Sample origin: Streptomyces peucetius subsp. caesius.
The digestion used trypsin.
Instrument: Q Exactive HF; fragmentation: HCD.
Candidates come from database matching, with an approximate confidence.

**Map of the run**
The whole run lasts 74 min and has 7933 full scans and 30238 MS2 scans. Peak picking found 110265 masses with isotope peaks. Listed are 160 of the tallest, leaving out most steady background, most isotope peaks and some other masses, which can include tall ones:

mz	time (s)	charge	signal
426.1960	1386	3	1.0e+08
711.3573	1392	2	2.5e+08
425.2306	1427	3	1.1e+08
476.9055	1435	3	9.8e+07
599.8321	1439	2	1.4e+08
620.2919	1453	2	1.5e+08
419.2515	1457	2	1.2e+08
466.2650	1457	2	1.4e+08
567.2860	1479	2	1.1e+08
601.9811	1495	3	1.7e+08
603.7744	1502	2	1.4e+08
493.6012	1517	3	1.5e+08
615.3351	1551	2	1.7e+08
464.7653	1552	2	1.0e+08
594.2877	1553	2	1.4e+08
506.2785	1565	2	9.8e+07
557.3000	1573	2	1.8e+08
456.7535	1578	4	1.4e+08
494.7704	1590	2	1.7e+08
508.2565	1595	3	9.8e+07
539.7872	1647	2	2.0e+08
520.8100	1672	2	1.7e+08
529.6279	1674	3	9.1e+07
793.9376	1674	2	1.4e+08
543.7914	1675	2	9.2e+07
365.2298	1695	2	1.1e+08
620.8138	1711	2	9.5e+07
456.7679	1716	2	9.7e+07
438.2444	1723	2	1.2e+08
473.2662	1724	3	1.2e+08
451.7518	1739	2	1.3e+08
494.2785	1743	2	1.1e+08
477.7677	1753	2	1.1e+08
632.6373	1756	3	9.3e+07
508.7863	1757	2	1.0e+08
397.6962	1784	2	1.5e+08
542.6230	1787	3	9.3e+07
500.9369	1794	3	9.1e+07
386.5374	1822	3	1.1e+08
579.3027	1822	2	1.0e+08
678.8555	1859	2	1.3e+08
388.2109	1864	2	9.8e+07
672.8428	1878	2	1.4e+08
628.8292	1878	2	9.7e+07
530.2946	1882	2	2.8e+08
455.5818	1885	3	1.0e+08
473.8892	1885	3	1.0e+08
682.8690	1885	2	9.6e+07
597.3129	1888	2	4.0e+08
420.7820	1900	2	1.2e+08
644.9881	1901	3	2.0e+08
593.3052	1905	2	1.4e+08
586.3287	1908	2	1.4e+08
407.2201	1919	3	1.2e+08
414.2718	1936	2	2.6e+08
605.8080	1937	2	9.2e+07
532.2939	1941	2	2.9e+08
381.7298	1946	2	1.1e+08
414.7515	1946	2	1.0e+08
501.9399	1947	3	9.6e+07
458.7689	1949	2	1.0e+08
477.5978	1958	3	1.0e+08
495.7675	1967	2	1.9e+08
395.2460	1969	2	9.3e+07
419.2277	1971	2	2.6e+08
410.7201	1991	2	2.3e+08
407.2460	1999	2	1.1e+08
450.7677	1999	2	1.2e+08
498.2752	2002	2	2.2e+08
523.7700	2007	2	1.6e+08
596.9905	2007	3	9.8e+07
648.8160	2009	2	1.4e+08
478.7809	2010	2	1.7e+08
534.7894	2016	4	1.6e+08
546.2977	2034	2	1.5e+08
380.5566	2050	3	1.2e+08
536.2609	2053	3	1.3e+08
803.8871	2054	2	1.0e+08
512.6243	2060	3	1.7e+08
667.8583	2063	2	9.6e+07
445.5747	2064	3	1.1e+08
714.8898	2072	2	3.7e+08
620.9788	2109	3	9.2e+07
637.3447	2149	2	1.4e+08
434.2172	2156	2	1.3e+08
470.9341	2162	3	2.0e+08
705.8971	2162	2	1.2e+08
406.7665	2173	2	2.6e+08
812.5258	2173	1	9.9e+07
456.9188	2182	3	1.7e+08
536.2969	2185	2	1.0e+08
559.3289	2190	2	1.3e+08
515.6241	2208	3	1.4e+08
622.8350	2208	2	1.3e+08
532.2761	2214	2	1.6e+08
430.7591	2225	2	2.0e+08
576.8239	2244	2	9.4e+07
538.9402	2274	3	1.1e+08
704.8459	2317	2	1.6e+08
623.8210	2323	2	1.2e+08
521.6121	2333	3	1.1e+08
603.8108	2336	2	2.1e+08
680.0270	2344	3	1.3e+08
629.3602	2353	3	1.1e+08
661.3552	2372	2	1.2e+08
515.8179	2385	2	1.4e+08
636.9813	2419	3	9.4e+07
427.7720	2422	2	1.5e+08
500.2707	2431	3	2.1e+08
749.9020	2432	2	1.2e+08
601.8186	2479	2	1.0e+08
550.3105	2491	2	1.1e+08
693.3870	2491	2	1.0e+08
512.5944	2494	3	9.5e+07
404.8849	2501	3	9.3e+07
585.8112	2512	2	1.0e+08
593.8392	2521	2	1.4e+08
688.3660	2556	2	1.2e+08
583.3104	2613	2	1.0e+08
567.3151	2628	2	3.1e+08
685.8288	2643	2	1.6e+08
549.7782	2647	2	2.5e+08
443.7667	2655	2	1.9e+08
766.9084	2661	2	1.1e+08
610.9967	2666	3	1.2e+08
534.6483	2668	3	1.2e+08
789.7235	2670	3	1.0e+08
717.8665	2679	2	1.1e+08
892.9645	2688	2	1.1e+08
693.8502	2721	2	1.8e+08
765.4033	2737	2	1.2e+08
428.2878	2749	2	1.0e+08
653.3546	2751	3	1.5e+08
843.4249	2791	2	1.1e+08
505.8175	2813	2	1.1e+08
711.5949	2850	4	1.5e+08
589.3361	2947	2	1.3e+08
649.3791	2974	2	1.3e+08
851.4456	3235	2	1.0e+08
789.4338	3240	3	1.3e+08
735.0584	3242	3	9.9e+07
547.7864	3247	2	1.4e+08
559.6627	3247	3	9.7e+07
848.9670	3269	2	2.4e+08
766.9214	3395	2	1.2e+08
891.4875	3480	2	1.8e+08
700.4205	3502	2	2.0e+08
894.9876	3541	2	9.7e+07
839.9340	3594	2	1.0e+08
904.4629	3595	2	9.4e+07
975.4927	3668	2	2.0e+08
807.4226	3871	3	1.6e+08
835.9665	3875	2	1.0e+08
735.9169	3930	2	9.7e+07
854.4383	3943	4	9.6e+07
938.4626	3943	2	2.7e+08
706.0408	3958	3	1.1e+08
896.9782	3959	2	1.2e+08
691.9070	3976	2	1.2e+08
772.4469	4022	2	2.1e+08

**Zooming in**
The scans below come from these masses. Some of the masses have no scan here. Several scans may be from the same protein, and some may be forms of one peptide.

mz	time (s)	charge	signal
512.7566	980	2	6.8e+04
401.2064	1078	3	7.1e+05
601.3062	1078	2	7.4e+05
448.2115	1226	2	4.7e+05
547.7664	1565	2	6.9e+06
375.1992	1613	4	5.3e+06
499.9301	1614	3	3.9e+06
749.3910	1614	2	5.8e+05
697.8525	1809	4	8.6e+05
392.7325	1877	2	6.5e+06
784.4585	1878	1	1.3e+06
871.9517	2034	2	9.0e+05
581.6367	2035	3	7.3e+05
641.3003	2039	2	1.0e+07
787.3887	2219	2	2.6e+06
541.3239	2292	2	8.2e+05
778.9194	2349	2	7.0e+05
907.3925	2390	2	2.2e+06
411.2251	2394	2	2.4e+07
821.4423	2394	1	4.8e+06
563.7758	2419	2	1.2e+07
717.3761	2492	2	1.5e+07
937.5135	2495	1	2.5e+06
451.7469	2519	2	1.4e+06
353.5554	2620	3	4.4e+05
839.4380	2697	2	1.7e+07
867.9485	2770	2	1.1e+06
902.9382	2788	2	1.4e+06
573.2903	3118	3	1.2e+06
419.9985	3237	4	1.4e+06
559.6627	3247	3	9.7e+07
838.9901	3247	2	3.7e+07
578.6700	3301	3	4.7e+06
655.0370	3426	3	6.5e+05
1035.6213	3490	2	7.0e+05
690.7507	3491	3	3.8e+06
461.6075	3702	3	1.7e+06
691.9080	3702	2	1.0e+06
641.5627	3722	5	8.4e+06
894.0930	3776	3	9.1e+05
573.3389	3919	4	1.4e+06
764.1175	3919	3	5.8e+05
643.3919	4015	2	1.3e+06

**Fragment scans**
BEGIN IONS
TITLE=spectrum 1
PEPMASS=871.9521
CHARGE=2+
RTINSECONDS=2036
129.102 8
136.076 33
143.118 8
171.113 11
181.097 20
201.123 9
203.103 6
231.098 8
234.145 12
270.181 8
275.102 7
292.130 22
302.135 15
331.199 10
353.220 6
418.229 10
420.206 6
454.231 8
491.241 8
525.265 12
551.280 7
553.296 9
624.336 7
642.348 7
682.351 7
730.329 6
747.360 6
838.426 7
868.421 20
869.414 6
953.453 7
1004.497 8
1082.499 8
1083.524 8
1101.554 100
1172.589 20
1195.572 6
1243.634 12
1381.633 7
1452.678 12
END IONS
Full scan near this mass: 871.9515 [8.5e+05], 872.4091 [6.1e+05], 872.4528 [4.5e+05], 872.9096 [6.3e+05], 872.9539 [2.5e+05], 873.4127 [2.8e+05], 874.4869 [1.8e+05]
Possible peptides: {"GLVTEAAPGTVQQAADSK": "confident"}
Fragment ions: 1101.554 = y11+ | 1172.589 = y12+ | 302.135 = internal-TEA | 234.145 = y2+ | 1243.634 = y13+ | 171.113 = b2+ | 553.296 = b6-H2O+ | 201.123 = internal-VT | 129.102 = y1-H2O+ | 143.118 = a2+ | 1083.524 = y11-H2O+ | 270.181 = b3+ | 231.098 = internal-TE | 1004.497 = y10+ | 491.241 = y5+ | 551.280 = y11++ | 642.348 = b7+ | 624.336 = b7-H2O+ | 420.206 = y4+ | 353.220 = b4-H2O+ | 747.360 = y7+ | 730.329 = y7-NH3+ | 203.103 = internal-TE-CO

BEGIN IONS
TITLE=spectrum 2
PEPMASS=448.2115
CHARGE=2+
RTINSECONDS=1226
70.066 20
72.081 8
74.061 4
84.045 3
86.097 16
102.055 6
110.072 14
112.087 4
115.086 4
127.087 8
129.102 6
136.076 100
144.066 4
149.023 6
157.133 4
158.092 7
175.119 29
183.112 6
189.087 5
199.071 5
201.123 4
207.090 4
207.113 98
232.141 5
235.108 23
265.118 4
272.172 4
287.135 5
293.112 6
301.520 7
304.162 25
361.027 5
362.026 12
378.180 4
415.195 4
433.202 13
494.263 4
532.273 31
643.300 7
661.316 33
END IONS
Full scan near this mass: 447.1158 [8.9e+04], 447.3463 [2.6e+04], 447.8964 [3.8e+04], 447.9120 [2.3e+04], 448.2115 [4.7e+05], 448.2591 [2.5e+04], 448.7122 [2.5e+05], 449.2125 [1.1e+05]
Possible peptides: {"AYEVEER": "confident"}
Fragment ions: 136.076 = Imm-Y | 207.113 = a2+ | 661.316 = y5+ | 532.273 = y4+ | 175.119 = y1+ | 304.162 = y2+ | 235.108 = b2+ | 433.202 = y3+ | 72.081 = Imm-V | 158.092 = y1-NH3+ | 643.300 = y5-H2O+ | 293.112 = internal-YE | 102.055 = Imm-E | 287.135 = y2-NH3+ | 112.087 = Imm-R-NH3 | 265.118 = internal-YE-CO | 415.195 = y3-H2O+ | 84.045 = Imm-E-H2O

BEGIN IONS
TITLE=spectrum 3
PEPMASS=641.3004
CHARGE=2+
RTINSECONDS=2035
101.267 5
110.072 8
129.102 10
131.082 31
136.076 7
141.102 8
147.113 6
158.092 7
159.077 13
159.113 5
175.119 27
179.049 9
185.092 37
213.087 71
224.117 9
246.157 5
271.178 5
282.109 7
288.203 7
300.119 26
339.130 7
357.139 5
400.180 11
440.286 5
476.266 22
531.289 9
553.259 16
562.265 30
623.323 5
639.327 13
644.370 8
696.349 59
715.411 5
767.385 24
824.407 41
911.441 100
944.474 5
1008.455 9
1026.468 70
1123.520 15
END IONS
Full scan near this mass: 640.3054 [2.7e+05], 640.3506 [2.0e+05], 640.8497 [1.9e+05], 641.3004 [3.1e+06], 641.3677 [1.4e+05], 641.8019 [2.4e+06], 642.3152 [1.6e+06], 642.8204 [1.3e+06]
Possible peptides: {"SAPDSGAGYGMLR": "confident"}
Fragment ions: 911.441 = y9+ | 213.087 = internal-PD | 1026.468 = y10+ | 696.349 = y6+ | 824.407 = y8+ | 185.092 = internal-PD-CO | 131.082 = a2+ | 562.265 = y11++ | 175.119 = y1+ | 300.119 = internal-PDS | 767.385 = y7+ | 476.266 = y4+ | 553.259 = y11-H2O++ | 1123.520 = y11+ | 639.327 = y5+ | 159.077 = b2+ | 1008.455 = y10-H2O+ | 282.109 = internal-PDS-H2O | 158.092 = y1-NH3+ | 136.076 = Imm-Y | 288.203 = y2+ | 271.178 = y2-NH3+ | 357.139 = internal-PDSG

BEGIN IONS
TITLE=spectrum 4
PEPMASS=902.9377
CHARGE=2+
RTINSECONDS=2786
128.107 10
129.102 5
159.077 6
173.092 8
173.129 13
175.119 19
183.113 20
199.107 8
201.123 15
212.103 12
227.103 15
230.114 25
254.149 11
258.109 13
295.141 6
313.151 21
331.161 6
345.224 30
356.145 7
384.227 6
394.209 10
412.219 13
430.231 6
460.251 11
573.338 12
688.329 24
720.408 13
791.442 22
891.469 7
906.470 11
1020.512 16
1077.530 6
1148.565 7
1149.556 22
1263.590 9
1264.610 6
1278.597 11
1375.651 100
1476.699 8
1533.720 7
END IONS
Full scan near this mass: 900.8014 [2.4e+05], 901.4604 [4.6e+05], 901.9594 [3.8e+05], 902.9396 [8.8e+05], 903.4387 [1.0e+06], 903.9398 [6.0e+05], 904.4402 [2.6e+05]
Possible peptides: {"VTAGTPEENDAFLDAVR": "confident"}
Fragment ions: 1375.651 = y12+ | 345.224 = y3+ | 230.114 = internal-TAG | 688.329 = y12++ | 1149.556 = y10+ | 791.442 = y7+ | 183.113 = b2-H2O+ | 175.119 = y1+ | 1020.512 = y9+ | 201.123 = b2+ | 227.103 = internal-PE | 720.408 = y6+ | 412.219 = b5-H2O+ | 173.129 = a2+ | 573.338 = y5+ | 212.103 = internal-TAG-H2O | 1278.597 = y11+ | 906.470 = y8+ | 254.149 = b3-H2O+ | 460.251 = y4+ | 173.092 = internal-TA | 1476.699 = y13+ | 199.107 = internal-TP | 356.145 = internal-PEE | 1533.720 = y14+ | 331.161 = internal-TAGT | 159.077 = internal-GT | 430.231 = b5+

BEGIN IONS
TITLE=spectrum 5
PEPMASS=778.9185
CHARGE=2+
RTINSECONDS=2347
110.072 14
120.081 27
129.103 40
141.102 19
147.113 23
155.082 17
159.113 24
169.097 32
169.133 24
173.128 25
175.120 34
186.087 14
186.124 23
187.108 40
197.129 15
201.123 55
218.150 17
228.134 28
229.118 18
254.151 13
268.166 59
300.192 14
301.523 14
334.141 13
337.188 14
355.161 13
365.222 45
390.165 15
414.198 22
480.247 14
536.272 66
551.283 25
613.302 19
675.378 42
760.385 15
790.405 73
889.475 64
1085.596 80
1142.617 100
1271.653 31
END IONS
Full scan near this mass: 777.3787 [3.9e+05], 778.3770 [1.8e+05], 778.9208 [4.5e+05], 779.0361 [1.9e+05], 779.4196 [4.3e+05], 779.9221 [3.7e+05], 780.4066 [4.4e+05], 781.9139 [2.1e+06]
Possible peptides: {"VSVEGPVVDTVQATR": "confident"}
Fragment ions: 1142.617 = y11+ | 1085.596 = y10+ | 790.405 = y7+ | 889.475 = y8+ | 268.166 = b3-H2O+ | 201.123 = internal-TV | 675.378 = y6+ | 187.108 = b2+ | 175.120 = y1+ | 169.097 = b2-H2O+ | 1271.653 = y12+ | 228.134 = internal-VQ | 551.283 = b6-H2O+ | 173.128 = internal-TV-CO | 169.133 = internal-PV-CO | 159.113 = a2+ | 229.118 = internal-VE | 155.082 = internal-GP | 197.129 = internal-PV | 254.151 = internal-GPV

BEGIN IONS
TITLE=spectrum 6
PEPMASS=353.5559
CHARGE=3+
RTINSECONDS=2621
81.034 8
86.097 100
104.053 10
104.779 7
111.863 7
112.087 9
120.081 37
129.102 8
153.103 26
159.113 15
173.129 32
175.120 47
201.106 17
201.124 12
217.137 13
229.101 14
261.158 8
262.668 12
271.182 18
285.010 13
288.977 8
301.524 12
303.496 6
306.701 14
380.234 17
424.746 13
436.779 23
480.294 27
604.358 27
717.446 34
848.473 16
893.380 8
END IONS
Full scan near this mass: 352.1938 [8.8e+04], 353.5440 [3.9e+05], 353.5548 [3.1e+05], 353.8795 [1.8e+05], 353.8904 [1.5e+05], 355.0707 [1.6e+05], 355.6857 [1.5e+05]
Possible peptides: {"VSLFAPLRR": "confident"}
Fragment ions: 86.097 = Imm-L/I | 175.120 = y1+ | 120.081 = Imm-F | 173.129 = internal-SL-CO | 480.294 = y8++ | 436.779 = y7++ | 271.182 = y4++ | 380.234 = y6++ | 159.113 = a2+ | 306.701 = y5++ | 262.668 = y4-NH3++ | 201.124 = internal-SL | 112.087 = Imm-R-NH3 | 261.158 = internal-LF

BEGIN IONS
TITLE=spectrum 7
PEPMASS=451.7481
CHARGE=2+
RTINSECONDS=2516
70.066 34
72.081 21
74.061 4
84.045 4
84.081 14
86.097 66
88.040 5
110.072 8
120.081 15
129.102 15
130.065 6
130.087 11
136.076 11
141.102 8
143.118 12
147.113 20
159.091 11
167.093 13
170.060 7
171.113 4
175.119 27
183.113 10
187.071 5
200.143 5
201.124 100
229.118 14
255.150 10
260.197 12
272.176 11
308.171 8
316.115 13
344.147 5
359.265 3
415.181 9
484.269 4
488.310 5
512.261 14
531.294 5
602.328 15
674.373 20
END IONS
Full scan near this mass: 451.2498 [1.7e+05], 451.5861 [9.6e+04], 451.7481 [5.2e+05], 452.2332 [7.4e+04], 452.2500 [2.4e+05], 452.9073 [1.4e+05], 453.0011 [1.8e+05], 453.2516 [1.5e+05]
Possible peptides: {"DLADEVLK": "confident"}
Fragment ions: 201.124 = a2+ | 86.097 = Imm-L/I | 72.081 = Imm-V | 674.373 = y6+ | 147.113 = y1+ | 129.102 = y1-H2O+ | 229.118 = b2+ | 84.081 = Imm-K-NH3 | 316.115 = internal-ADE | 260.197 = y2+ | 130.087 = y1-NH3+ | 415.181 = b4+ | 344.147 = internal-DEV | 488.310 = y4+ | 187.071 = internal-AD | 88.040 = a1+ | 84.045 = Imm-E-H2O | 359.265 = y3+

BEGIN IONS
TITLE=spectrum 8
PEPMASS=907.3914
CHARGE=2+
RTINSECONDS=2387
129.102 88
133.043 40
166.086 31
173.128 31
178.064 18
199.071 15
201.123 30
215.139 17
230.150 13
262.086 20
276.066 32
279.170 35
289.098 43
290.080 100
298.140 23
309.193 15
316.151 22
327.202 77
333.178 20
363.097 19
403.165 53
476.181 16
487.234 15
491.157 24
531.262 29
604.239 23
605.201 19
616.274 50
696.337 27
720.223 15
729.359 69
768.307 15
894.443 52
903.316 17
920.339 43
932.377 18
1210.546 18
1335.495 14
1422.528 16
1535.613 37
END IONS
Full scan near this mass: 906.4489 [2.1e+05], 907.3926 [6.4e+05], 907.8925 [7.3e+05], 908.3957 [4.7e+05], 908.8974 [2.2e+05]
Possible peptides: unidentified

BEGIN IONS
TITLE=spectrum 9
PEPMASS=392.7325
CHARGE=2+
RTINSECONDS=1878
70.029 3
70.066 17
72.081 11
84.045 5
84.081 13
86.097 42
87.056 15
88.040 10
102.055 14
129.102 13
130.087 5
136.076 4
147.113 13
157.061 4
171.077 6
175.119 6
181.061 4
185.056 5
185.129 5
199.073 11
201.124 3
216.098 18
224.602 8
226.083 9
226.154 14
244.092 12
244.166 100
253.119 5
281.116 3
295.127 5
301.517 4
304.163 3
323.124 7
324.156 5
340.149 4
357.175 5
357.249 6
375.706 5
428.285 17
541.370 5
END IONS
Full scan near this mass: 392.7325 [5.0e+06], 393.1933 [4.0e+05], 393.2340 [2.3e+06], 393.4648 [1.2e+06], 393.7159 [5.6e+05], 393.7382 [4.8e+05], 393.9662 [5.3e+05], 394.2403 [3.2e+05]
Possible peptides: {"NELAIPK": "confident"}
Fragment ions: 244.166 = y2+ | 86.097 = Imm-L/I | 216.098 = a2+ | 70.066 = Imm-P | 428.285 = y4+ | 87.056 = a1+ | 102.055 = Imm-E | 226.154 = y2-H2O+ | 147.113 = y1+ | 129.102 = y1-H2O+ | 84.081 = Imm-K-NH3 | 244.092 = b2+ | 226.083 = b2-H2O+ | 357.249 = y3+ | 357.175 = b3+ | 541.370 = y5+ | 84.045 = Imm-E-H2O | 130.087 = y1-NH3+ | 185.129 = internal-LA | 340.149 = b3-NH3+

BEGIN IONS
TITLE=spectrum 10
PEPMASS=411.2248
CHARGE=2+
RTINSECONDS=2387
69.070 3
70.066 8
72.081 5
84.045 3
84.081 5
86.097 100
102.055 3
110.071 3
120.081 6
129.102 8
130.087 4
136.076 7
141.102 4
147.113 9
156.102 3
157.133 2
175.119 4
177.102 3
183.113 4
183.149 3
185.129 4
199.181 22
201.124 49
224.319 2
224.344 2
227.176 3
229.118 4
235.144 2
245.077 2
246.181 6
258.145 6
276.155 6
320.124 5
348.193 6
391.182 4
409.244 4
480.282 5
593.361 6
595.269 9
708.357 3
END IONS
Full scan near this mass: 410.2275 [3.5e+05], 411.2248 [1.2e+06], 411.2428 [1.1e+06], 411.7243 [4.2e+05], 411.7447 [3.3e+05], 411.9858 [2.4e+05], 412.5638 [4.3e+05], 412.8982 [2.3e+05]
Possible peptides: {"ILGFDEK": "confident"}
Fragment ions: 86.097 = Imm-L/I | 199.181 = a2+ | 147.113 = y1+ | 595.269 = y5+ | 129.102 = y1-H2O+ | 258.145 = y2-H2O+ | 276.155 = y2+ | 120.081 = Imm-F | 320.124 = internal-GFD | 84.081 = Imm-K-NH3 | 130.087 = y1-NH3+ | 391.182 = y3+ | 102.055 = Imm-E | 708.357 = y6+ | 84.045 = Imm-E-H2O | 227.176 = b2+ | 245.077 = internal-DE

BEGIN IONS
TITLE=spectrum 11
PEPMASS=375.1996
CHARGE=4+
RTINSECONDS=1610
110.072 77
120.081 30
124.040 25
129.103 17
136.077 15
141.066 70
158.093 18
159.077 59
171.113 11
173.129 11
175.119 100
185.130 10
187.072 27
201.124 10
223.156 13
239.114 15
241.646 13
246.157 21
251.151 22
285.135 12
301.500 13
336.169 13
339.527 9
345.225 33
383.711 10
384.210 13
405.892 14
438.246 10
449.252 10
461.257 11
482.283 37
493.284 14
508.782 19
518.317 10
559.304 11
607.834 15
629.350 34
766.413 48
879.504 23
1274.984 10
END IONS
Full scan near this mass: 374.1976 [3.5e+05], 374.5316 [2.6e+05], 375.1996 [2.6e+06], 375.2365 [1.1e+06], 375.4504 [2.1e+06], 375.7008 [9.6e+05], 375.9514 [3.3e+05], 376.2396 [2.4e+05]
Possible peptides: {"GEPPTHLHFHVAR": "confident"}
Fragment ions: 175.119 = y1+ | 110.072 = Imm-H | 159.077 = a2+ | 766.413 = y6+ | 482.283 = y4+ | 629.350 = y5+ | 345.225 = y3+ | 120.081 = Imm-F | 187.072 = b2+ | 879.504 = y7+ | 251.151 = internal-HL | 246.157 = y2+ | 508.782 = y8++ | 158.093 = y1-NH3+ | 239.114 = internal-TH | 607.834 = y10++ | 241.646 = y4++ | 223.156 = internal-HL-CO | 336.169 = internal-PTH | 285.135 = internal-HF | 171.113 = internal-VA | 559.304 = y9++ | 383.711 = y6++ | 449.252 = internal-PTHL | 339.527 = y8+++

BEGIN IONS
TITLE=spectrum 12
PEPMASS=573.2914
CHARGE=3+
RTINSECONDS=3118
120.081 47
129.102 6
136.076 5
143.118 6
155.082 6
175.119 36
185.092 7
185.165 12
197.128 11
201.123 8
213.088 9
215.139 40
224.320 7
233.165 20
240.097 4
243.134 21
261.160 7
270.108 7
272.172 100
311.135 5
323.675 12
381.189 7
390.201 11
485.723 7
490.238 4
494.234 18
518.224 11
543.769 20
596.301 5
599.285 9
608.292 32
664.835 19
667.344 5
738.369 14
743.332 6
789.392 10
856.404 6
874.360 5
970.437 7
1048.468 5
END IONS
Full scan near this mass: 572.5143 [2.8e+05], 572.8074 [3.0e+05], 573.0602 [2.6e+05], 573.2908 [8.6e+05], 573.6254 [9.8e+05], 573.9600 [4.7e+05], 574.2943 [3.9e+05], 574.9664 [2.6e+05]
Possible peptides: {"ELFIEVPEDRWER": "confident"}
Fragment ions: 120.081 = Imm-F | 215.139 = a2+ | 175.119 = y1+ | 608.292 = y9++ | 243.134 = b2+ | 543.769 = y8++ | 233.165 = internal-LF-CO | 664.835 = y10++ | 494.234 = y7++ | 738.369 = y11++ | 323.675 = y4++ | 197.128 = internal-VP | 390.201 = b3+ | 599.285 = y9-H2O++ | 381.189 = y5++ | 970.437 = y7-NH3+ | 485.723 = y7-NH3++ | 261.160 = internal-LF | 490.238 = y3+

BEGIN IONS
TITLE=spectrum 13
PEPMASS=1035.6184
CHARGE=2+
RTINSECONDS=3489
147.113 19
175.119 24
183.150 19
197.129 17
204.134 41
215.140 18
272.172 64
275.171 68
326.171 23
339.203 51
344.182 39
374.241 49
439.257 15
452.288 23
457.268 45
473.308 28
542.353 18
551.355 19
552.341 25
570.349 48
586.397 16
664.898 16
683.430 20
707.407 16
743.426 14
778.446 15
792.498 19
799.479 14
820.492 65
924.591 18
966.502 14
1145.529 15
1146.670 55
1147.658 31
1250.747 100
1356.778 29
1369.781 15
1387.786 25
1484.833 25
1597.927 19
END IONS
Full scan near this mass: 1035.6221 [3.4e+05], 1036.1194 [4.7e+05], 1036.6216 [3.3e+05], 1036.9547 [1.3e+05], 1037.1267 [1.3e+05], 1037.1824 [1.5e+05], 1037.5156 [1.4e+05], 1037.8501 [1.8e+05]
Possible peptides: {"LTELLLHPTQPIQIVVAGK": "confident"}
Fragment ions: 1250.747 = y12+ | 275.171 = y3+ | 820.492 = b7+ | 1146.670 = b10+ | 339.203 = internal-QPI | 374.241 = y4+ | 570.349 = b5+ | 457.268 = b4+ | 204.134 = y2+ | 344.182 = b3+ | 1356.778 = b12+ | 473.308 = y5+ | 552.341 = b5-H2O+ | 1484.833 = b13+ | 1387.786 = y13+ | 452.288 = internal-PIQI | 326.171 = b3-H2O+ | 683.430 = b6+ | 551.355 = internal-PIQIV | 1597.927 = b14+ | 792.498 = a7+ | 147.113 = y1+ | 924.591 = y9+ | 215.140 = b2+ | 542.353 = a5+ | 197.129 = b2-H2O+ | 586.397 = y6+ | 439.257 = b4-H2O+ | 1369.781 = y13-H2O+ | 799.479 = b14++

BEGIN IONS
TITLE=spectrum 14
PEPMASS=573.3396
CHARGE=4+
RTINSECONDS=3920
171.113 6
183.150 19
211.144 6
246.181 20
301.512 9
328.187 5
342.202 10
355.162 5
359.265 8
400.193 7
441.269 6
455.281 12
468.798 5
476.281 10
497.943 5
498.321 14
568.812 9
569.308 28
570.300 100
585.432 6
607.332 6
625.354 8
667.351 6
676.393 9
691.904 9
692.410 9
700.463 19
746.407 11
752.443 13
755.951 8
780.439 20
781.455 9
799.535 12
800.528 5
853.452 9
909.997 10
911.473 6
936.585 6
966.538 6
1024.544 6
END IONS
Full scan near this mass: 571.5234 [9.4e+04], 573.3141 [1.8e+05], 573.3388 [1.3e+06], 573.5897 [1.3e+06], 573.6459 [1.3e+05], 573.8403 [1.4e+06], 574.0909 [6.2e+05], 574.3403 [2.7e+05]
Possible peptides: {"AVQRDPLKGFLEHVDLLLVK": "confident"}
Fragment ions: 570.300 = b5+ | 569.308 = b15+++ | 246.181 = y2+ | 780.439 = b7+ | 183.150 = internal-PL-CO | 700.463 = y6+ | 752.443 = a7+ | 799.535 = y7+ | 746.407 = b13++ | 342.202 = internal-DLL | 909.997 = b16++ | 692.410 = y12++ isotope | 691.904 = y12++ | 853.452 = b15++ | 359.265 = y3+ | 755.951 = y13++ | 400.193 = internal-QRD | 171.113 = b2+ | 667.351 = b6+ | 211.144 = internal-PL | 585.432 = y5+ | 936.585 = y8+ | 441.269 = internal-VDLL | 966.538 = b17++ | 328.187 = internal-VDL | 497.943 = b13+++ | 468.798 = y8++

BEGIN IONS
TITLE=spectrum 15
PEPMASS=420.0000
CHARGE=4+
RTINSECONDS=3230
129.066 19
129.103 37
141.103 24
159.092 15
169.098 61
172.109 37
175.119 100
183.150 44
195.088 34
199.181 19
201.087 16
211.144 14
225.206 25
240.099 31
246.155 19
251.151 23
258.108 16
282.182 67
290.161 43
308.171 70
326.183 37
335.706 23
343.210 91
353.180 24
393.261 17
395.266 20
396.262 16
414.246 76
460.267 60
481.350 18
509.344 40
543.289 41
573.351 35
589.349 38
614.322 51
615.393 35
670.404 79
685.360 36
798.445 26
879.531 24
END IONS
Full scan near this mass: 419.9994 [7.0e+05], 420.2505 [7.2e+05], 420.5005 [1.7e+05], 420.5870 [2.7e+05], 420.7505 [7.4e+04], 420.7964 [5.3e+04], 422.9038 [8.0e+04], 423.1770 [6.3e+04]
Possible peptides: {"KVPALIEQLAAEAPAR": "confident"}
Fragment ions: 175.119 = y1+ | 343.210 = y3+ | 414.246 = y4+ | 282.182 = internal-PAL | 169.098 = internal-PA | 614.322 = y6+ | 543.289 = y5+ | 509.344 = b5+ | 326.183 = y3-NH3+ | 172.109 = y3++ | 685.360 = y7+ | 240.099 = internal-EQ-H2O | 798.445 = y8+ | 879.531 = b8+ | 141.103 = internal-PA-CO | 395.266 = internal-PALI | 246.155 = y2+ | 481.350 = a5+ | 258.108 = internal-EQ | 396.262 = b4+ | 201.087 = internal-AE | 211.144 = b2-NH3+

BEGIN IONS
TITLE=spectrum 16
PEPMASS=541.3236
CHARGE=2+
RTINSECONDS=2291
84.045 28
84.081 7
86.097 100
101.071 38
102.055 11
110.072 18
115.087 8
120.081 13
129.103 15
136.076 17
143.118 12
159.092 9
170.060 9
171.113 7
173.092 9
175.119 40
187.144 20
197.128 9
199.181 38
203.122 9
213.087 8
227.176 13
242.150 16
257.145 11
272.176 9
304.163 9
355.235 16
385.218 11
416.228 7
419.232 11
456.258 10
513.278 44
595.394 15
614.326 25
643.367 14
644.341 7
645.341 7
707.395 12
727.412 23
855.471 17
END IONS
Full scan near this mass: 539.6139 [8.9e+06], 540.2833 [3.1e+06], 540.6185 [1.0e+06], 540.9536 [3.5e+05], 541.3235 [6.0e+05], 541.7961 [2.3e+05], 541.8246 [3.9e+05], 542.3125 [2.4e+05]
Possible peptides: {"IIQLTPPGSR": "confident"}
Fragment ions: 86.097 = Imm-L/I | 513.278 = y5+ | 175.119 = y1+ | 101.071 = Imm-Q | 199.181 = a2+ | 84.045 = Imm-Q-NH3 | 614.326 = y6+ | 727.412 = y7+ | 855.471 = y8+ | 355.235 = b3+ | 242.150 = internal-IQ | 227.176 = b2+ | 419.232 = y8-H2O++ | 257.145 = y5++ | 416.228 = y4+

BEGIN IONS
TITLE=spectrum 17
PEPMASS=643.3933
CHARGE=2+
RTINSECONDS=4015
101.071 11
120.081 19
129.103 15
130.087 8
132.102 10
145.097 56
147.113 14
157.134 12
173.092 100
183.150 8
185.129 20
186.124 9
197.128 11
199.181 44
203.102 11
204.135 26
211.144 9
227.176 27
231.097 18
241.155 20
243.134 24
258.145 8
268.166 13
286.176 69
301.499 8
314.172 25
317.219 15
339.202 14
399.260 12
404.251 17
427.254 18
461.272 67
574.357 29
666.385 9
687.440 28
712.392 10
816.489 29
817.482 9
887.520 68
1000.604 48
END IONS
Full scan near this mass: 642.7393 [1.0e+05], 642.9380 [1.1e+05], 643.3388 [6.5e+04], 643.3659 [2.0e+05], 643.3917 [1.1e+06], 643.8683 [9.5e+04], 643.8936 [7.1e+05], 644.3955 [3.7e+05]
Possible peptides: {"TAILAELIGSLGK": "confident"}
Fragment ions: 173.092 = b2+ | 286.176 = b3+ | 887.520 = y9+ | 461.272 = y5+ | 145.097 = a2+ | 1000.604 = y10+ | 199.181 = internal-IL-CO | 574.357 = y6+ | 816.489 = y8+ | 687.440 = y7+ | 227.176 = internal-IL | 204.135 = y2+ | 314.172 = internal-LAE | 243.134 = internal-EL | 185.129 = internal-AI | 427.254 = internal-ILAE | 404.251 = y4+ | 317.219 = y3+ | 129.103 = y1-H2O+ | 147.113 = y1+ | 268.166 = b3-H2O+ | 157.134 = internal-AI-CO | 399.260 = b4+ | 186.124 = y2-H2O+ | 130.087 = y1-NH3+ | 258.145 = internal-IGS

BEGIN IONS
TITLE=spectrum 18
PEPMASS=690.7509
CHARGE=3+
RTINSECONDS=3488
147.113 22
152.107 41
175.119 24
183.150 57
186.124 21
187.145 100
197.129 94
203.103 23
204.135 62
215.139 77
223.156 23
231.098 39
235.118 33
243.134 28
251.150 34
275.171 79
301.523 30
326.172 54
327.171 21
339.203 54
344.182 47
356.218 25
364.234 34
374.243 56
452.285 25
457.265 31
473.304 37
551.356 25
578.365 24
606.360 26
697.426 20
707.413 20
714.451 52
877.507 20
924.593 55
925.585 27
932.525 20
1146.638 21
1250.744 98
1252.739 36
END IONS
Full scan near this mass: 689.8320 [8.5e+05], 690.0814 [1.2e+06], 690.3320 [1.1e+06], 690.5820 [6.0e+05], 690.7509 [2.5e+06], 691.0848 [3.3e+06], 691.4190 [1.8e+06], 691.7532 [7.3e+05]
The same neutral mass as scan 13, at another charge and at about the same time. Shared peaks include scan 13's b4+, y1+, y2+, y3+, y4+, y5+, y9+ and y12+.
Possible peptides: {"LTELLLHPTQPIQIVVAGK": "confident"}
Fragment ions: 187.145 = a2+ | 1250.744 = y12+ | 197.129 = b2-H2O+ | 275.171 = y3+ | 215.139 = b2+ | 204.135 = y2+ | 374.243 = y4+ | 924.593 = y9+ | 326.172 = b3-H2O+ | 339.203 = internal-QPI | 714.451 = y7+ | 344.182 = b3+ | 231.098 = internal-TE | 473.304 = y5+ | 251.150 = internal-LH | 364.234 = internal-LLH | 235.118 = internal-HP | 457.265 = b4+ | 243.134 = internal-EL | 551.356 = internal-PIQIV | 452.285 = internal-PIQI | 356.218 = internal-ELL | 203.103 = internal-TE-CO | 223.156 = internal-LH-CO | 147.113 = y1+ | 186.124 = y2-H2O+ | 1146.638 = b10+ | 697.426 = y7-NH3+

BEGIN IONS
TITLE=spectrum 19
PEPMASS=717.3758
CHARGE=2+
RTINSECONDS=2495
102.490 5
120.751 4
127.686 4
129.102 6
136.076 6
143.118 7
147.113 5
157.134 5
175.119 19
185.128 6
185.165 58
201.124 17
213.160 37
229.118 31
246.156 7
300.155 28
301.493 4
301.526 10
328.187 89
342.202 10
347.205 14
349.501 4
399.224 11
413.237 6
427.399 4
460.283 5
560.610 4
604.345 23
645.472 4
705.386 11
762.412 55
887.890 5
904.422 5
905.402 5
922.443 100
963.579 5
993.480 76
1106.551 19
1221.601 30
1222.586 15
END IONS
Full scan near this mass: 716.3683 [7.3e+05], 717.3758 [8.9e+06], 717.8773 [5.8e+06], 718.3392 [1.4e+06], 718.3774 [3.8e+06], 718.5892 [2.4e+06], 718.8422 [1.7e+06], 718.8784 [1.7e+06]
Possible peptides: {"VLDLAC(+57.02)GTGSITAR": "confident"}
Fragment ions: 922.443 = y9+ | 328.187 = b3+ | 993.480 = y10+ | 185.165 = a2+ | 762.412 = y8+ | 213.160 = b2+ | 229.118 = internal-LD | 1221.601 = y12+ | 300.155 = internal-DLA | 604.345 = y6+ | 175.119 = y1+ | 201.124 = internal-SI | 347.205 = y3+ | 705.386 = y7+ | 342.202 = internal-LDL | 246.156 = y2+ | 413.237 = internal-LDLA | 185.128 = internal-LA | 157.134 = internal-LA-CO

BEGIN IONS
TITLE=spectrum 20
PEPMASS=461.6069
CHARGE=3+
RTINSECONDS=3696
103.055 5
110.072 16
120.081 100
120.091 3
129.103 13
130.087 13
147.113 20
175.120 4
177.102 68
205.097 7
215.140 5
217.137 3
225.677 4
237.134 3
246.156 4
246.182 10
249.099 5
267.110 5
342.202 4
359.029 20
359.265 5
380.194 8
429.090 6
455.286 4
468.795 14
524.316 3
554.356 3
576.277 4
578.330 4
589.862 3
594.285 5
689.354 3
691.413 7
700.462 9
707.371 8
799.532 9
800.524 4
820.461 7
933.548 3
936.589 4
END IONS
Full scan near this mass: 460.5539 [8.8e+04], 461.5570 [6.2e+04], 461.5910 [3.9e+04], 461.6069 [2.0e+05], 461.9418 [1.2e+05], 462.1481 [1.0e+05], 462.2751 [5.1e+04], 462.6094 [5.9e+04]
Against scan 14, this peptide measures about 907.53 Da lighter. Recurring here: scan 14's y2+, y3+, y6+, y7+, y8+ and y8++.
Possible peptides: {"GFLEHVDLLLVK": "confident"}
Fragment ions: 120.081 = Imm-F | 177.102 = a2+ | 147.113 = y1+ | 110.072 = Imm-H | 468.795 = y8++ | 129.103 = y1-H2O+ | 130.087 = y1-NH3+ | 246.182 = y2+ | 799.532 = y7+ | 700.462 = y6+ | 380.194 = internal-LEH | 205.097 = b2+ | 359.265 = y3+ | 249.099 = internal-EH-H2O | 267.110 = internal-EH | 342.202 = internal-DLL | 936.589 = y8+ | 455.286 = internal-DLLL | 589.862 = y10++ | 524.316 = y9-H2O++ | 237.134 = internal-HV

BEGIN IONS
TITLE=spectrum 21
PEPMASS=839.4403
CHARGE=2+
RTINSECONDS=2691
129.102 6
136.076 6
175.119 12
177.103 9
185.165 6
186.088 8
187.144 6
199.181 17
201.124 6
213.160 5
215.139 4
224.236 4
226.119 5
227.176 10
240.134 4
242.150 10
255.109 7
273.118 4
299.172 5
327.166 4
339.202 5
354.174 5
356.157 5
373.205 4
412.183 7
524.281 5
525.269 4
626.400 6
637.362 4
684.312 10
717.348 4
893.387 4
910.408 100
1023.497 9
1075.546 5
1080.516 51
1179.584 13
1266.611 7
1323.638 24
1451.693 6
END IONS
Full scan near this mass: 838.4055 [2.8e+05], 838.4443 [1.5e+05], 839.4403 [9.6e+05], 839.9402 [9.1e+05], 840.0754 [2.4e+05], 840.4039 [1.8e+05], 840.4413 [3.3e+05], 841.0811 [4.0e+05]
Possible peptides: {"ILQGSVGIPETGGMYR": "confident"}
Fragment ions: 910.408 = y8+ | 1080.516 = y10+ | 1323.638 = y13+ | 199.181 = a2+ | 1179.584 = y11+ | 175.119 = y1+ | 242.150 = internal-LQ | 684.312 = y6+ | 227.176 = b2+ | 1023.497 = y9+ | 186.088 = internal-QG | 255.109 = internal-QGS-H2O | 1266.611 = y12+ | 1451.693 = y14+ | 136.076 = Imm-Y | 299.172 = internal-LQG | 273.118 = internal-QGS | 893.387 = y8-NH3+ | 717.348 = y14-H2O++ | 637.362 = b7-H2O+

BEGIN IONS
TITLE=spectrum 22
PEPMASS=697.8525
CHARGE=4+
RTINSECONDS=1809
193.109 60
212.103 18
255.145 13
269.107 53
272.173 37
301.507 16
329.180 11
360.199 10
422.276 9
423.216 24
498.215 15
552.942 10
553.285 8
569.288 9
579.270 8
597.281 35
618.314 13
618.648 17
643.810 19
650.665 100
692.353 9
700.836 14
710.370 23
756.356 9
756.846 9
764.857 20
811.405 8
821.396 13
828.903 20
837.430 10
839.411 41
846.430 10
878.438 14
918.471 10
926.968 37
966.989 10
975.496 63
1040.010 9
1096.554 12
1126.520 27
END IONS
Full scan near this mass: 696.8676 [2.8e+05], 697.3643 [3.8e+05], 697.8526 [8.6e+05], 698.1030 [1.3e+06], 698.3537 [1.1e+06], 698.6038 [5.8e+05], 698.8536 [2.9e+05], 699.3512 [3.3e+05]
Possible peptides: {"HMGTAVLEPPVKQNPTQDAEREQGR": "confident"}
Fragment ions: 650.665 = y17+++ | 975.496 = y17++ | 269.107 = b2+ | 839.411 = b8+ | 926.968 = y16++ | 597.281 = b6+ | 423.216 = y7++ | 710.370 = b7+ | 828.903 = y14++ | 764.857 = y13++ | 643.810 = y11++ | 212.103 = internal-NP | 618.648 = y16+++ isotope | 498.215 = b5+ | 878.438 = y15++ | 700.836 = y12++ | 821.396 = b8-H2O+ | 618.314 = y16+++ | 1096.554 = y19++ | 329.180 = internal-GTAV | 966.989 = y17-NH3++ | 552.942 = y14+++ | 360.199 = y3+ | 692.353 = b7-H2O+ | 1040.010 = y18++ | 422.276 = internal-PPVK | 569.288 = a6+ | 756.356 = y13-NH3++ | 579.270 = b6-H2O+

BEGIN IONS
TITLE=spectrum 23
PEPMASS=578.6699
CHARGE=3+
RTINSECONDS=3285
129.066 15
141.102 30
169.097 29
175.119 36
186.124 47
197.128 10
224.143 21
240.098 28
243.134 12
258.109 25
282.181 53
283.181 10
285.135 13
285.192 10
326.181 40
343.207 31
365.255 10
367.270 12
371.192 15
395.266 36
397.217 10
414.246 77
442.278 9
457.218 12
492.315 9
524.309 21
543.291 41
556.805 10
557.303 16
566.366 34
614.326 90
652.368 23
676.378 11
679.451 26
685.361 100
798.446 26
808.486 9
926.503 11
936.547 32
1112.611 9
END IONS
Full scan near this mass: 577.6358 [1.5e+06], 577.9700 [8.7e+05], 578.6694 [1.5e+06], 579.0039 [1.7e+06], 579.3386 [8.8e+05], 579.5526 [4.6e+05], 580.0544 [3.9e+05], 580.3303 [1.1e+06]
Against scan 15, the neutral mass is about 57.02 Da heavier. The peaks in common include scan 15's y1+, y3+, y4+, y5+, y6+, y7+ and y8+. Shifted by that mass: scan 15's b5+ to 566.366, b8+ to 936.547.
Possible peptides: {"(+57.02)-KVPALIEQLAAEAPAR": "tentative", "K(+57.02)VPALIEQLAAEAPAR": "doubtful"}
The fragments leave the site open.
Fragment ions, assuming the first: 685.361 = y7+ | 614.326 = y6+ | 414.246 = y4+ | 282.181 = internal-PAL | 186.124 = b1+ | 543.291 = y5+ | 326.181 = y3-NH3+ | 395.266 = internal-PALI | 175.119 = y1+ | 566.366 = b5+ | 936.547 = b8+ | 343.207 = y3+ | 141.102 = internal-PA-CO | 169.097 = internal-PA | 240.098 = internal-EQ-H2O | 679.451 = b6+ | 798.446 = y8+ | 258.109 = internal-EQ | 652.368 = b12-NH3++ | 524.309 = internal-PALIE | 371.192 = internal-IEQ | 243.134 = internal-IE | 926.503 = y9+ | 397.217 = y4-NH3+ | 285.192 = b2+ | 197.128 = internal-VP | 808.486 = b7+

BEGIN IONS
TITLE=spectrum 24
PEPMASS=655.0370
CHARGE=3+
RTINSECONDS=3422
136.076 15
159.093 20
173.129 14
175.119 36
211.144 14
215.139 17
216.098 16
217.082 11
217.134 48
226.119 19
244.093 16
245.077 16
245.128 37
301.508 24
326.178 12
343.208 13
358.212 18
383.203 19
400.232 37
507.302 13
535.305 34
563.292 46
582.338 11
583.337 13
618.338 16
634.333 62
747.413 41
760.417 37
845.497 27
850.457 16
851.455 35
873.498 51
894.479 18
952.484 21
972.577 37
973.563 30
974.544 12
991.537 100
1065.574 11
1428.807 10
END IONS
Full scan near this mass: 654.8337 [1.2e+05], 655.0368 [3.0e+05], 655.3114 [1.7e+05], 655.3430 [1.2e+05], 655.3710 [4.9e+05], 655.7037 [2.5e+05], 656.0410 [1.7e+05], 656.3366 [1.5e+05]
Possible peptides: {"AALAAHPQIVPFLAYGPAR": "confident"}
Fragment ions: 991.537 = y9+ | 634.333 = y6+ | 873.498 = b9+ | 217.134 = internal-PF-CO | 563.292 = y5+ | 747.413 = y7+ | 245.128 = internal-PF | 400.232 = y4+ | 760.417 = b8+ | 972.577 = b10+ | 175.119 = y1+ | 535.305 = b6+ | 845.497 = a9+ | 383.203 = y4-NH3+ | 226.119 = internal-PQ | 358.212 = internal-PFL | 894.479 = y8+ | 850.457 = b17-H2O++ | 136.076 = Imm-Y | 343.208 = y3+ | 507.302 = a6+ | 326.178 = y3-NH3+ | 1428.807 = y13+

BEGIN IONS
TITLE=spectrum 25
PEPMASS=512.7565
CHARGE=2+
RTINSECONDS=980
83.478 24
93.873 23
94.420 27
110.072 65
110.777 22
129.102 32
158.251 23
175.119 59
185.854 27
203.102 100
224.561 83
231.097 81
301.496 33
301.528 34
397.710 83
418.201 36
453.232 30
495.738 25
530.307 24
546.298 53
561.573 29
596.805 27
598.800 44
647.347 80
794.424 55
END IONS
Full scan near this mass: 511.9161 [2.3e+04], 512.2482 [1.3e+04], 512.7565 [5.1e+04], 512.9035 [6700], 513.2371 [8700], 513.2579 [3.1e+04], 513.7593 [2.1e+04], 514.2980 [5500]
Possible peptides: {"TEFTKQDR": "confident"}
Fragment ions: 203.102 = a2+ | 397.710 = y6++ | 231.097 = b2+ | 647.347 = y5+ | 175.119 = y1+ | 794.424 = y6+ | 546.298 = y4+ | 418.201 = y3+ | 453.232 = y7-H2O++

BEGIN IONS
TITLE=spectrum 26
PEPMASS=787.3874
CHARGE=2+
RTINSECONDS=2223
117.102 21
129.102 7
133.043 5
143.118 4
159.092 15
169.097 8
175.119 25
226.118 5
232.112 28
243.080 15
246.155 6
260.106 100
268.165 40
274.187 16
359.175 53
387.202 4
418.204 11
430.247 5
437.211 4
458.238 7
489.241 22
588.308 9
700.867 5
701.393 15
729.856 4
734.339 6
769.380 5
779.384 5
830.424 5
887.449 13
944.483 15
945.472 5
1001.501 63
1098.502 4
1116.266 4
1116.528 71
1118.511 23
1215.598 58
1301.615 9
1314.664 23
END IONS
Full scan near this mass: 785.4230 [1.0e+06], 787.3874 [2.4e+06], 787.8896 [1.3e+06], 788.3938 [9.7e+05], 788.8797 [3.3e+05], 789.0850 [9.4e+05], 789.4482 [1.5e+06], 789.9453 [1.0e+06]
Possible peptides: {"VC(+57.02)VVDGGGELVAGGER": "confident"}
Fragment ions: 260.106 = b2+ | 1116.528 = y12+ | 1001.501 = y11+ | 1215.598 = y13+ | 359.175 = b3+ | 232.112 = a2+ | 175.119 = y1+ | 1314.664 = y14+ | 489.241 = y5+ | 701.393 = y7+ | 944.483 = y10+ | 418.204 = y4+ | 588.308 = y6+ | 133.043 = Imm-C(cam)

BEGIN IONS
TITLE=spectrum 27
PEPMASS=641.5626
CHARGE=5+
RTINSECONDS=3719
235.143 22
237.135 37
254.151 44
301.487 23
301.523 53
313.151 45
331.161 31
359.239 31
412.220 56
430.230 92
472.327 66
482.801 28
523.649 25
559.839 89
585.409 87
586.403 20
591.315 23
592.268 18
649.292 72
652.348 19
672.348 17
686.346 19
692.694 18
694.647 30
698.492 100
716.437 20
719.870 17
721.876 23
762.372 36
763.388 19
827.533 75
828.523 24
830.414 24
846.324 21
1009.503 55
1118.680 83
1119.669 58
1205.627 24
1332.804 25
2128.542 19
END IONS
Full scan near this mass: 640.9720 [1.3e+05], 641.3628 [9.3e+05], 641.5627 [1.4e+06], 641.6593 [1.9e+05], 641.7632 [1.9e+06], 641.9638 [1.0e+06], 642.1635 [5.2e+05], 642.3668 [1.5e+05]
Possible peptides: {"DSKVPGVLYGHGIDPVHVTLPGHELLLALR via the M+1 peak": "fairly confident"}
Fragment ions: 698.492 = y6+ | 430.230 = b4+ | 559.839 = y10++ | 585.409 = y5+ | 1118.680 = y10+ | 827.533 = y7+ | 472.327 = y4+ | 412.220 = b4-H2O+ | 313.151 = b3-H2O+ | 254.151 = internal-VPG | 237.135 = internal-VH | 359.239 = y3+ | 331.161 = b3+ | 482.801 = y8++ | 1332.804 = y12+ | 523.649 = y14+++ | 591.315 = b17+++ | 716.437 = y13++ | 719.870 = b14++

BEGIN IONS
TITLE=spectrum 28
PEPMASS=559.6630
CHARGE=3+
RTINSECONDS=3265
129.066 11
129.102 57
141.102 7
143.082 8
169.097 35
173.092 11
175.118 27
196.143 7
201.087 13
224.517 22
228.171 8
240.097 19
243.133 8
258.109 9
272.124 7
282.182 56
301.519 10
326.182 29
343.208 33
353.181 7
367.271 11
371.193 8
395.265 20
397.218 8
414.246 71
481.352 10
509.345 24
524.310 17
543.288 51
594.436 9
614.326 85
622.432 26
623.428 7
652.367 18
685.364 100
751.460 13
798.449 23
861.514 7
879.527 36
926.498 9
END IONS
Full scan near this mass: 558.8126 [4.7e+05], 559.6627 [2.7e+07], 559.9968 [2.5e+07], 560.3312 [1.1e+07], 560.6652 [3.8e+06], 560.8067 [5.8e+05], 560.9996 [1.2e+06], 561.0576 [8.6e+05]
The same neutral mass as scan 15, at another charge. The peaks in common include scan 15's b8+, y1+, y3+, y4+, y5+, y6+, y7+ and y8+.
Possible peptides: {"KVPALIEQLAAEAPAR": "confident"}
Fragment ions: 685.364 = y7+ | 614.326 = y6+ | 414.246 = y4+ | 282.182 = internal-PAL | 543.288 = y5+ | 879.527 = b8+ | 169.097 = internal-PA | 343.208 = y3+ | 326.182 = y3-NH3+ | 175.118 = y1+ | 622.432 = b6+ | 509.345 = b5+ | 798.449 = y8+ | 395.265 = internal-PALI | 240.097 = internal-EQ-H2O | 652.367 = internal-PALIEQ | 524.310 = internal-PALIE | 201.087 = internal-AE | 751.460 = b7+ | 173.092 = internal-AE-CO | 481.352 = a5+ | 258.109 = internal-EQ | 926.498 = y9+ | 594.436 = a6+ | 371.193 = internal-IEQ | 143.082 = internal-AA | 228.171 = b2+ | 243.133 = internal-IE | 397.218 = y4-NH3+ | 353.181 = internal-IEQ-H2O | 141.102 = internal-PA-CO | 861.514 = b8-H2O+ | 272.124 = internal-AAE

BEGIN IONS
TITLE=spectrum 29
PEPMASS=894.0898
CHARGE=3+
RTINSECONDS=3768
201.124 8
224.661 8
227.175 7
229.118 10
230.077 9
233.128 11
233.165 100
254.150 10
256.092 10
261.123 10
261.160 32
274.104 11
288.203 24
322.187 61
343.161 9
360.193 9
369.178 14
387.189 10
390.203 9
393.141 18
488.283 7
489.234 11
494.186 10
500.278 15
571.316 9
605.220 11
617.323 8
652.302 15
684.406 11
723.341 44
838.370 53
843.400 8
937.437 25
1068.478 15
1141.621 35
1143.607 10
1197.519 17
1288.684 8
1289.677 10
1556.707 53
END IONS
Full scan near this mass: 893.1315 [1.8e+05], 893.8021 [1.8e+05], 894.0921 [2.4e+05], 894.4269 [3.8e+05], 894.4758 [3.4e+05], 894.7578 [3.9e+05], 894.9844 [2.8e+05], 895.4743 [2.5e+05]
Possible peptides: {"FIETYNDIKPYVEMVDASQDFR": "fairly confident"}
Fragment ions: 233.165 = a2+ | 322.187 = y2+ | 1556.707 = y13+ | 838.370 = y7+ | 723.341 = y6+ | 261.160 = b2+ | 937.437 = y8+ | 393.141 = internal-YND | 1197.519 = y10+ | 652.302 = y5+ | 1068.478 = y9+ | 233.128 = internal-PY-CO | 274.104 = internal-DAS | 489.234 = internal-PYVE | 229.118 = internal-DI | 261.123 = internal-PY | 494.186 = internal-TYND | 256.092 = internal-DAS-H2O | 230.077 = internal-ND | 390.203 = b3+ | 343.161 = internal-NDI | 360.193 = internal-PYV | 201.124 = internal-DI-CO | 488.283 = internal-KPYV

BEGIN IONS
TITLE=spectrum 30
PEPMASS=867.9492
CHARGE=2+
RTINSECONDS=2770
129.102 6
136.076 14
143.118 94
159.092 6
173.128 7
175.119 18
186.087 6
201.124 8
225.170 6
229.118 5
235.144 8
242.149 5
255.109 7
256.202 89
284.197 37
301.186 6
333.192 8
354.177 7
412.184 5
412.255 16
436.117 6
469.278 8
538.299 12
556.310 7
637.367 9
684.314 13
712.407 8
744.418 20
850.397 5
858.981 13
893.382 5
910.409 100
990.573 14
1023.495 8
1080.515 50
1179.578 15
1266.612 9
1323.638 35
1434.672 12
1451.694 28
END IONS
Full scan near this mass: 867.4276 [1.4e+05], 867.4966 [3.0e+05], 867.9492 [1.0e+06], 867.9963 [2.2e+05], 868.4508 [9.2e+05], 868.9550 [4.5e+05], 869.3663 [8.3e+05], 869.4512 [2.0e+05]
Compared with scan 21, the neutral mass is about 57.02 Da heavier. Shared peaks include that scan's y6+, y8+, y9+, y10+, y11+, y12+, y13+ and y14+. Moved by the same mass: scan 21's b2+ to 284.197.
Possible peptides: {"(+57.02)-ILQGSVGIPETGGMYR": "leaning"}
Fragment ions: 910.409 = y8+ | 143.118 = a1+ | 256.202 = a2+ | 1080.515 = y10+ | 284.197 = b2+ | 1323.638 = y13+ | 1451.694 = y14+ | 175.119 = y1+ | 412.255 = b3+ | 1179.578 = y11+ | 136.076 = Imm-Y | 684.314 = y6+ | 1434.672 = y14-NH3+ | 538.299 = b5-H2O+ | 1266.612 = y12+ | 637.367 = b6-H2O+ | 469.278 = b4+ | 1023.495 = y9+ | 556.310 = b5+ | 186.087 = internal-QG | 242.149 = internal-LQ | 893.382 = y8-NH3+

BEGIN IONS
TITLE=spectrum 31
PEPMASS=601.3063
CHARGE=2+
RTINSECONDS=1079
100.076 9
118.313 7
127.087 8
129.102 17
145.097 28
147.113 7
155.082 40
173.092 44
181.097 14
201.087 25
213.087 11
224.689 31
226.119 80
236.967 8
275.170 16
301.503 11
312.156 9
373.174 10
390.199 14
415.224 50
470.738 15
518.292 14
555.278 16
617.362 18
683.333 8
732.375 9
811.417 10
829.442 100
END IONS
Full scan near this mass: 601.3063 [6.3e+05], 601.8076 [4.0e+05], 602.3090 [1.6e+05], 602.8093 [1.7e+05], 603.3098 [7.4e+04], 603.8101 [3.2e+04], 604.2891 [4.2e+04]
Possible peptides: {"ATAEPDVKDAGK": "confident"}
Fragment ions: 829.442 = y8+ | 226.119 = b3-H2O+ | 415.224 = y8++ | 173.092 = b2+ | 155.082 = b2-H2O+ | 145.097 = a2+ | 201.087 = internal-AE | 617.362 = y6+ | 129.102 = y1-H2O+ | 555.278 = internal-PDVKD | 275.170 = y3+ | 470.738 = y9-H2O++ | 390.199 = y4+ | 518.292 = y5+ | 213.087 = internal-PD | 373.174 = b4+ | 312.156 = internal-PDV | 147.113 = y1+

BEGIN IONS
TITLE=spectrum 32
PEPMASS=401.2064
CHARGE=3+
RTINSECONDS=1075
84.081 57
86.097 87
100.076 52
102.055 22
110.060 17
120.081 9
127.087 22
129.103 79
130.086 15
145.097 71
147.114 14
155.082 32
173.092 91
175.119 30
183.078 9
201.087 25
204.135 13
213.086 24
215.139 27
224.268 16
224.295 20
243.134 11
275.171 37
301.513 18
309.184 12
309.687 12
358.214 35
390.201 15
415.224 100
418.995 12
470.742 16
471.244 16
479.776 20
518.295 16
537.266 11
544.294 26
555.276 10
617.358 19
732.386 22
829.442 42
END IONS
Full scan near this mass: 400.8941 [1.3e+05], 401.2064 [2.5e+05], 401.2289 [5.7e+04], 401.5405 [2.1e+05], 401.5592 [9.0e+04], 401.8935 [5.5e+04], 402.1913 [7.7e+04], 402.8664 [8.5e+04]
Same neutral mass as scan 31, at another charge and at about the same time. The peaks in common include scan 31's b2+, y1+, y3+, y4+, y5+, y6+, y8+ and y8++.
Possible peptides: {"ATAEPDVKDAGK": "confident"}
Fragment ions: 415.224 = y8++ | 173.092 = b2+ | 129.103 = y1-H2O+ | 145.097 = a2+ | 84.081 = Imm-K-NH3 | 829.442 = y8+ | 275.171 = y3+ | 155.082 = b2-H2O+ | 201.087 = internal-AE | 213.086 = internal-PD | 102.055 = Imm-E | 732.386 = y7+ | 617.358 = y6+ | 518.295 = y5+ | 471.244 = y9-H2O++ isotope | 470.742 = y9-H2O++ | 130.086 = y1-NH3+ | 390.201 = y4+ | 147.114 = y1+ | 204.135 = y2+ | 309.184 = y6++ | 555.276 = internal-PDVKD | 183.078 = internal-AE-H2O

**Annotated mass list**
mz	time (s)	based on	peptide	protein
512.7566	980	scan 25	TEFTKQDR	-
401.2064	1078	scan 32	ATAEPDVKDAGK	-
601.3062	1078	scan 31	ATAEPDVKDAGK	-
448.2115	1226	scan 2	AYEVEER	nadK
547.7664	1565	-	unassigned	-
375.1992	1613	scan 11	GEPPTHLHFHVAR	Uncharacterized protein (A0ABY6IBS1)
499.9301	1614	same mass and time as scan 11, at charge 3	GEPPTHLHFHVAR	Uncharacterized protein (A0ABY6IBS1)
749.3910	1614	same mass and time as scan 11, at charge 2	GEPPTHLHFHVAR	Uncharacterized protein (A0ABY6IBS1)
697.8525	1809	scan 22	HMGTAVLEPPVKQNPTQDAEREQGR	-
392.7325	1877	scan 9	NELAIPK	rplY
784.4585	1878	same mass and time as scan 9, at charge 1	NELAIPK	rplY
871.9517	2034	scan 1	GLVTEAAPGTVQQAADSK	-
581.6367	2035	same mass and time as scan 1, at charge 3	GLVTEAAPGTVQQAADSK	-
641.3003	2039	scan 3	SAPDSGAGYGMLR	-
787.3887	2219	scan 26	VC(+57.02)VVDGGGELVAGGER	-
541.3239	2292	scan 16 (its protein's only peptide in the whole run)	IIQLTPPGSR	VOC family protein (A0ABY6I716) (rests on one peptide)
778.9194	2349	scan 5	VSVEGPVVDTVQATR	-
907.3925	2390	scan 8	unassigned	-
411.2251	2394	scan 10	ILGFDEK	-
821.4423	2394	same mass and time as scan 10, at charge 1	ILGFDEK	-
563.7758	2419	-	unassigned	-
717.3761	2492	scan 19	VLDLAC(+57.02)GTGSITAR	-
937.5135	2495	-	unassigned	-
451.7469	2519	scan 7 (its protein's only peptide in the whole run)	DLADEVLK	DUF2092 domain-containing protein (A0ABY6I9S5) (rests on one peptide)
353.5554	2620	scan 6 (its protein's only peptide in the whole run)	VSLFAPLRR	Uncharacterized protein (A0ABY6I385) (rests on one peptide)
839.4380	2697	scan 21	ILQGSVGIPETGGMYR	Uncharacterized protein (A0ABY6IBS1)
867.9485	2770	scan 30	(+57.02)-ILQGSVGIPETGGMYR (uncertain)	Uncharacterized protein (A0ABY6IBS1), if the peptide is right
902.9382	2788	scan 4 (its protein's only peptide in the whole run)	VTAGTPEENDAFLDAVR	hisC (rests on one peptide)
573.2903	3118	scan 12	ELFIEVPEDRWER	-
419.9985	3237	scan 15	KVPALIEQLAAEAPAR	-
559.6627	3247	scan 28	KVPALIEQLAAEAPAR	-
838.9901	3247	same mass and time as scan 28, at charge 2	KVPALIEQLAAEAPAR	-
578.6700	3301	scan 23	(+57.02)-KVPALIEQLAAEAPAR (site uncertain)	-
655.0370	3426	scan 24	AALAAHPQIVPFLAYGPAR	-
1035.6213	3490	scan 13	LTELLLHPTQPIQIVVAGK	-
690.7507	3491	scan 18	LTELLLHPTQPIQIVVAGK	-
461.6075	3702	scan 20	GFLEHVDLLLVK	rplY
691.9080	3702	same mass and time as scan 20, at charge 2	GFLEHVDLLLVK	rplY
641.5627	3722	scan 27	DSKVPGVLYGHGIDPVHVTLPGHELLLALR via the M+1 peak	-
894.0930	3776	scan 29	FIETYNDIKPYVEMVDASQDFR	-
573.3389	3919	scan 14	AVQRDPLKGFLEHVDLLLVK	rplY
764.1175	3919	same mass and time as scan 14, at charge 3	AVQRDPLKGFLEHVDLLLVK	rplY
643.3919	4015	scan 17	TAILAELIGSLGK	-

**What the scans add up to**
- Scans 9, 14 and 20: 3 peptides of Large ribosomal subunit protein bL25 (rplY, A0ABY6I6D6). These scans cover residues 68-94 of its 198 residues.
- Scans 11 and 21: 2 peptides of Uncharacterized protein (OGH68_19295, A0ABY6IBS1). These scans cover residues 77-105 of its 124 residues. Scan 30 may belong here too.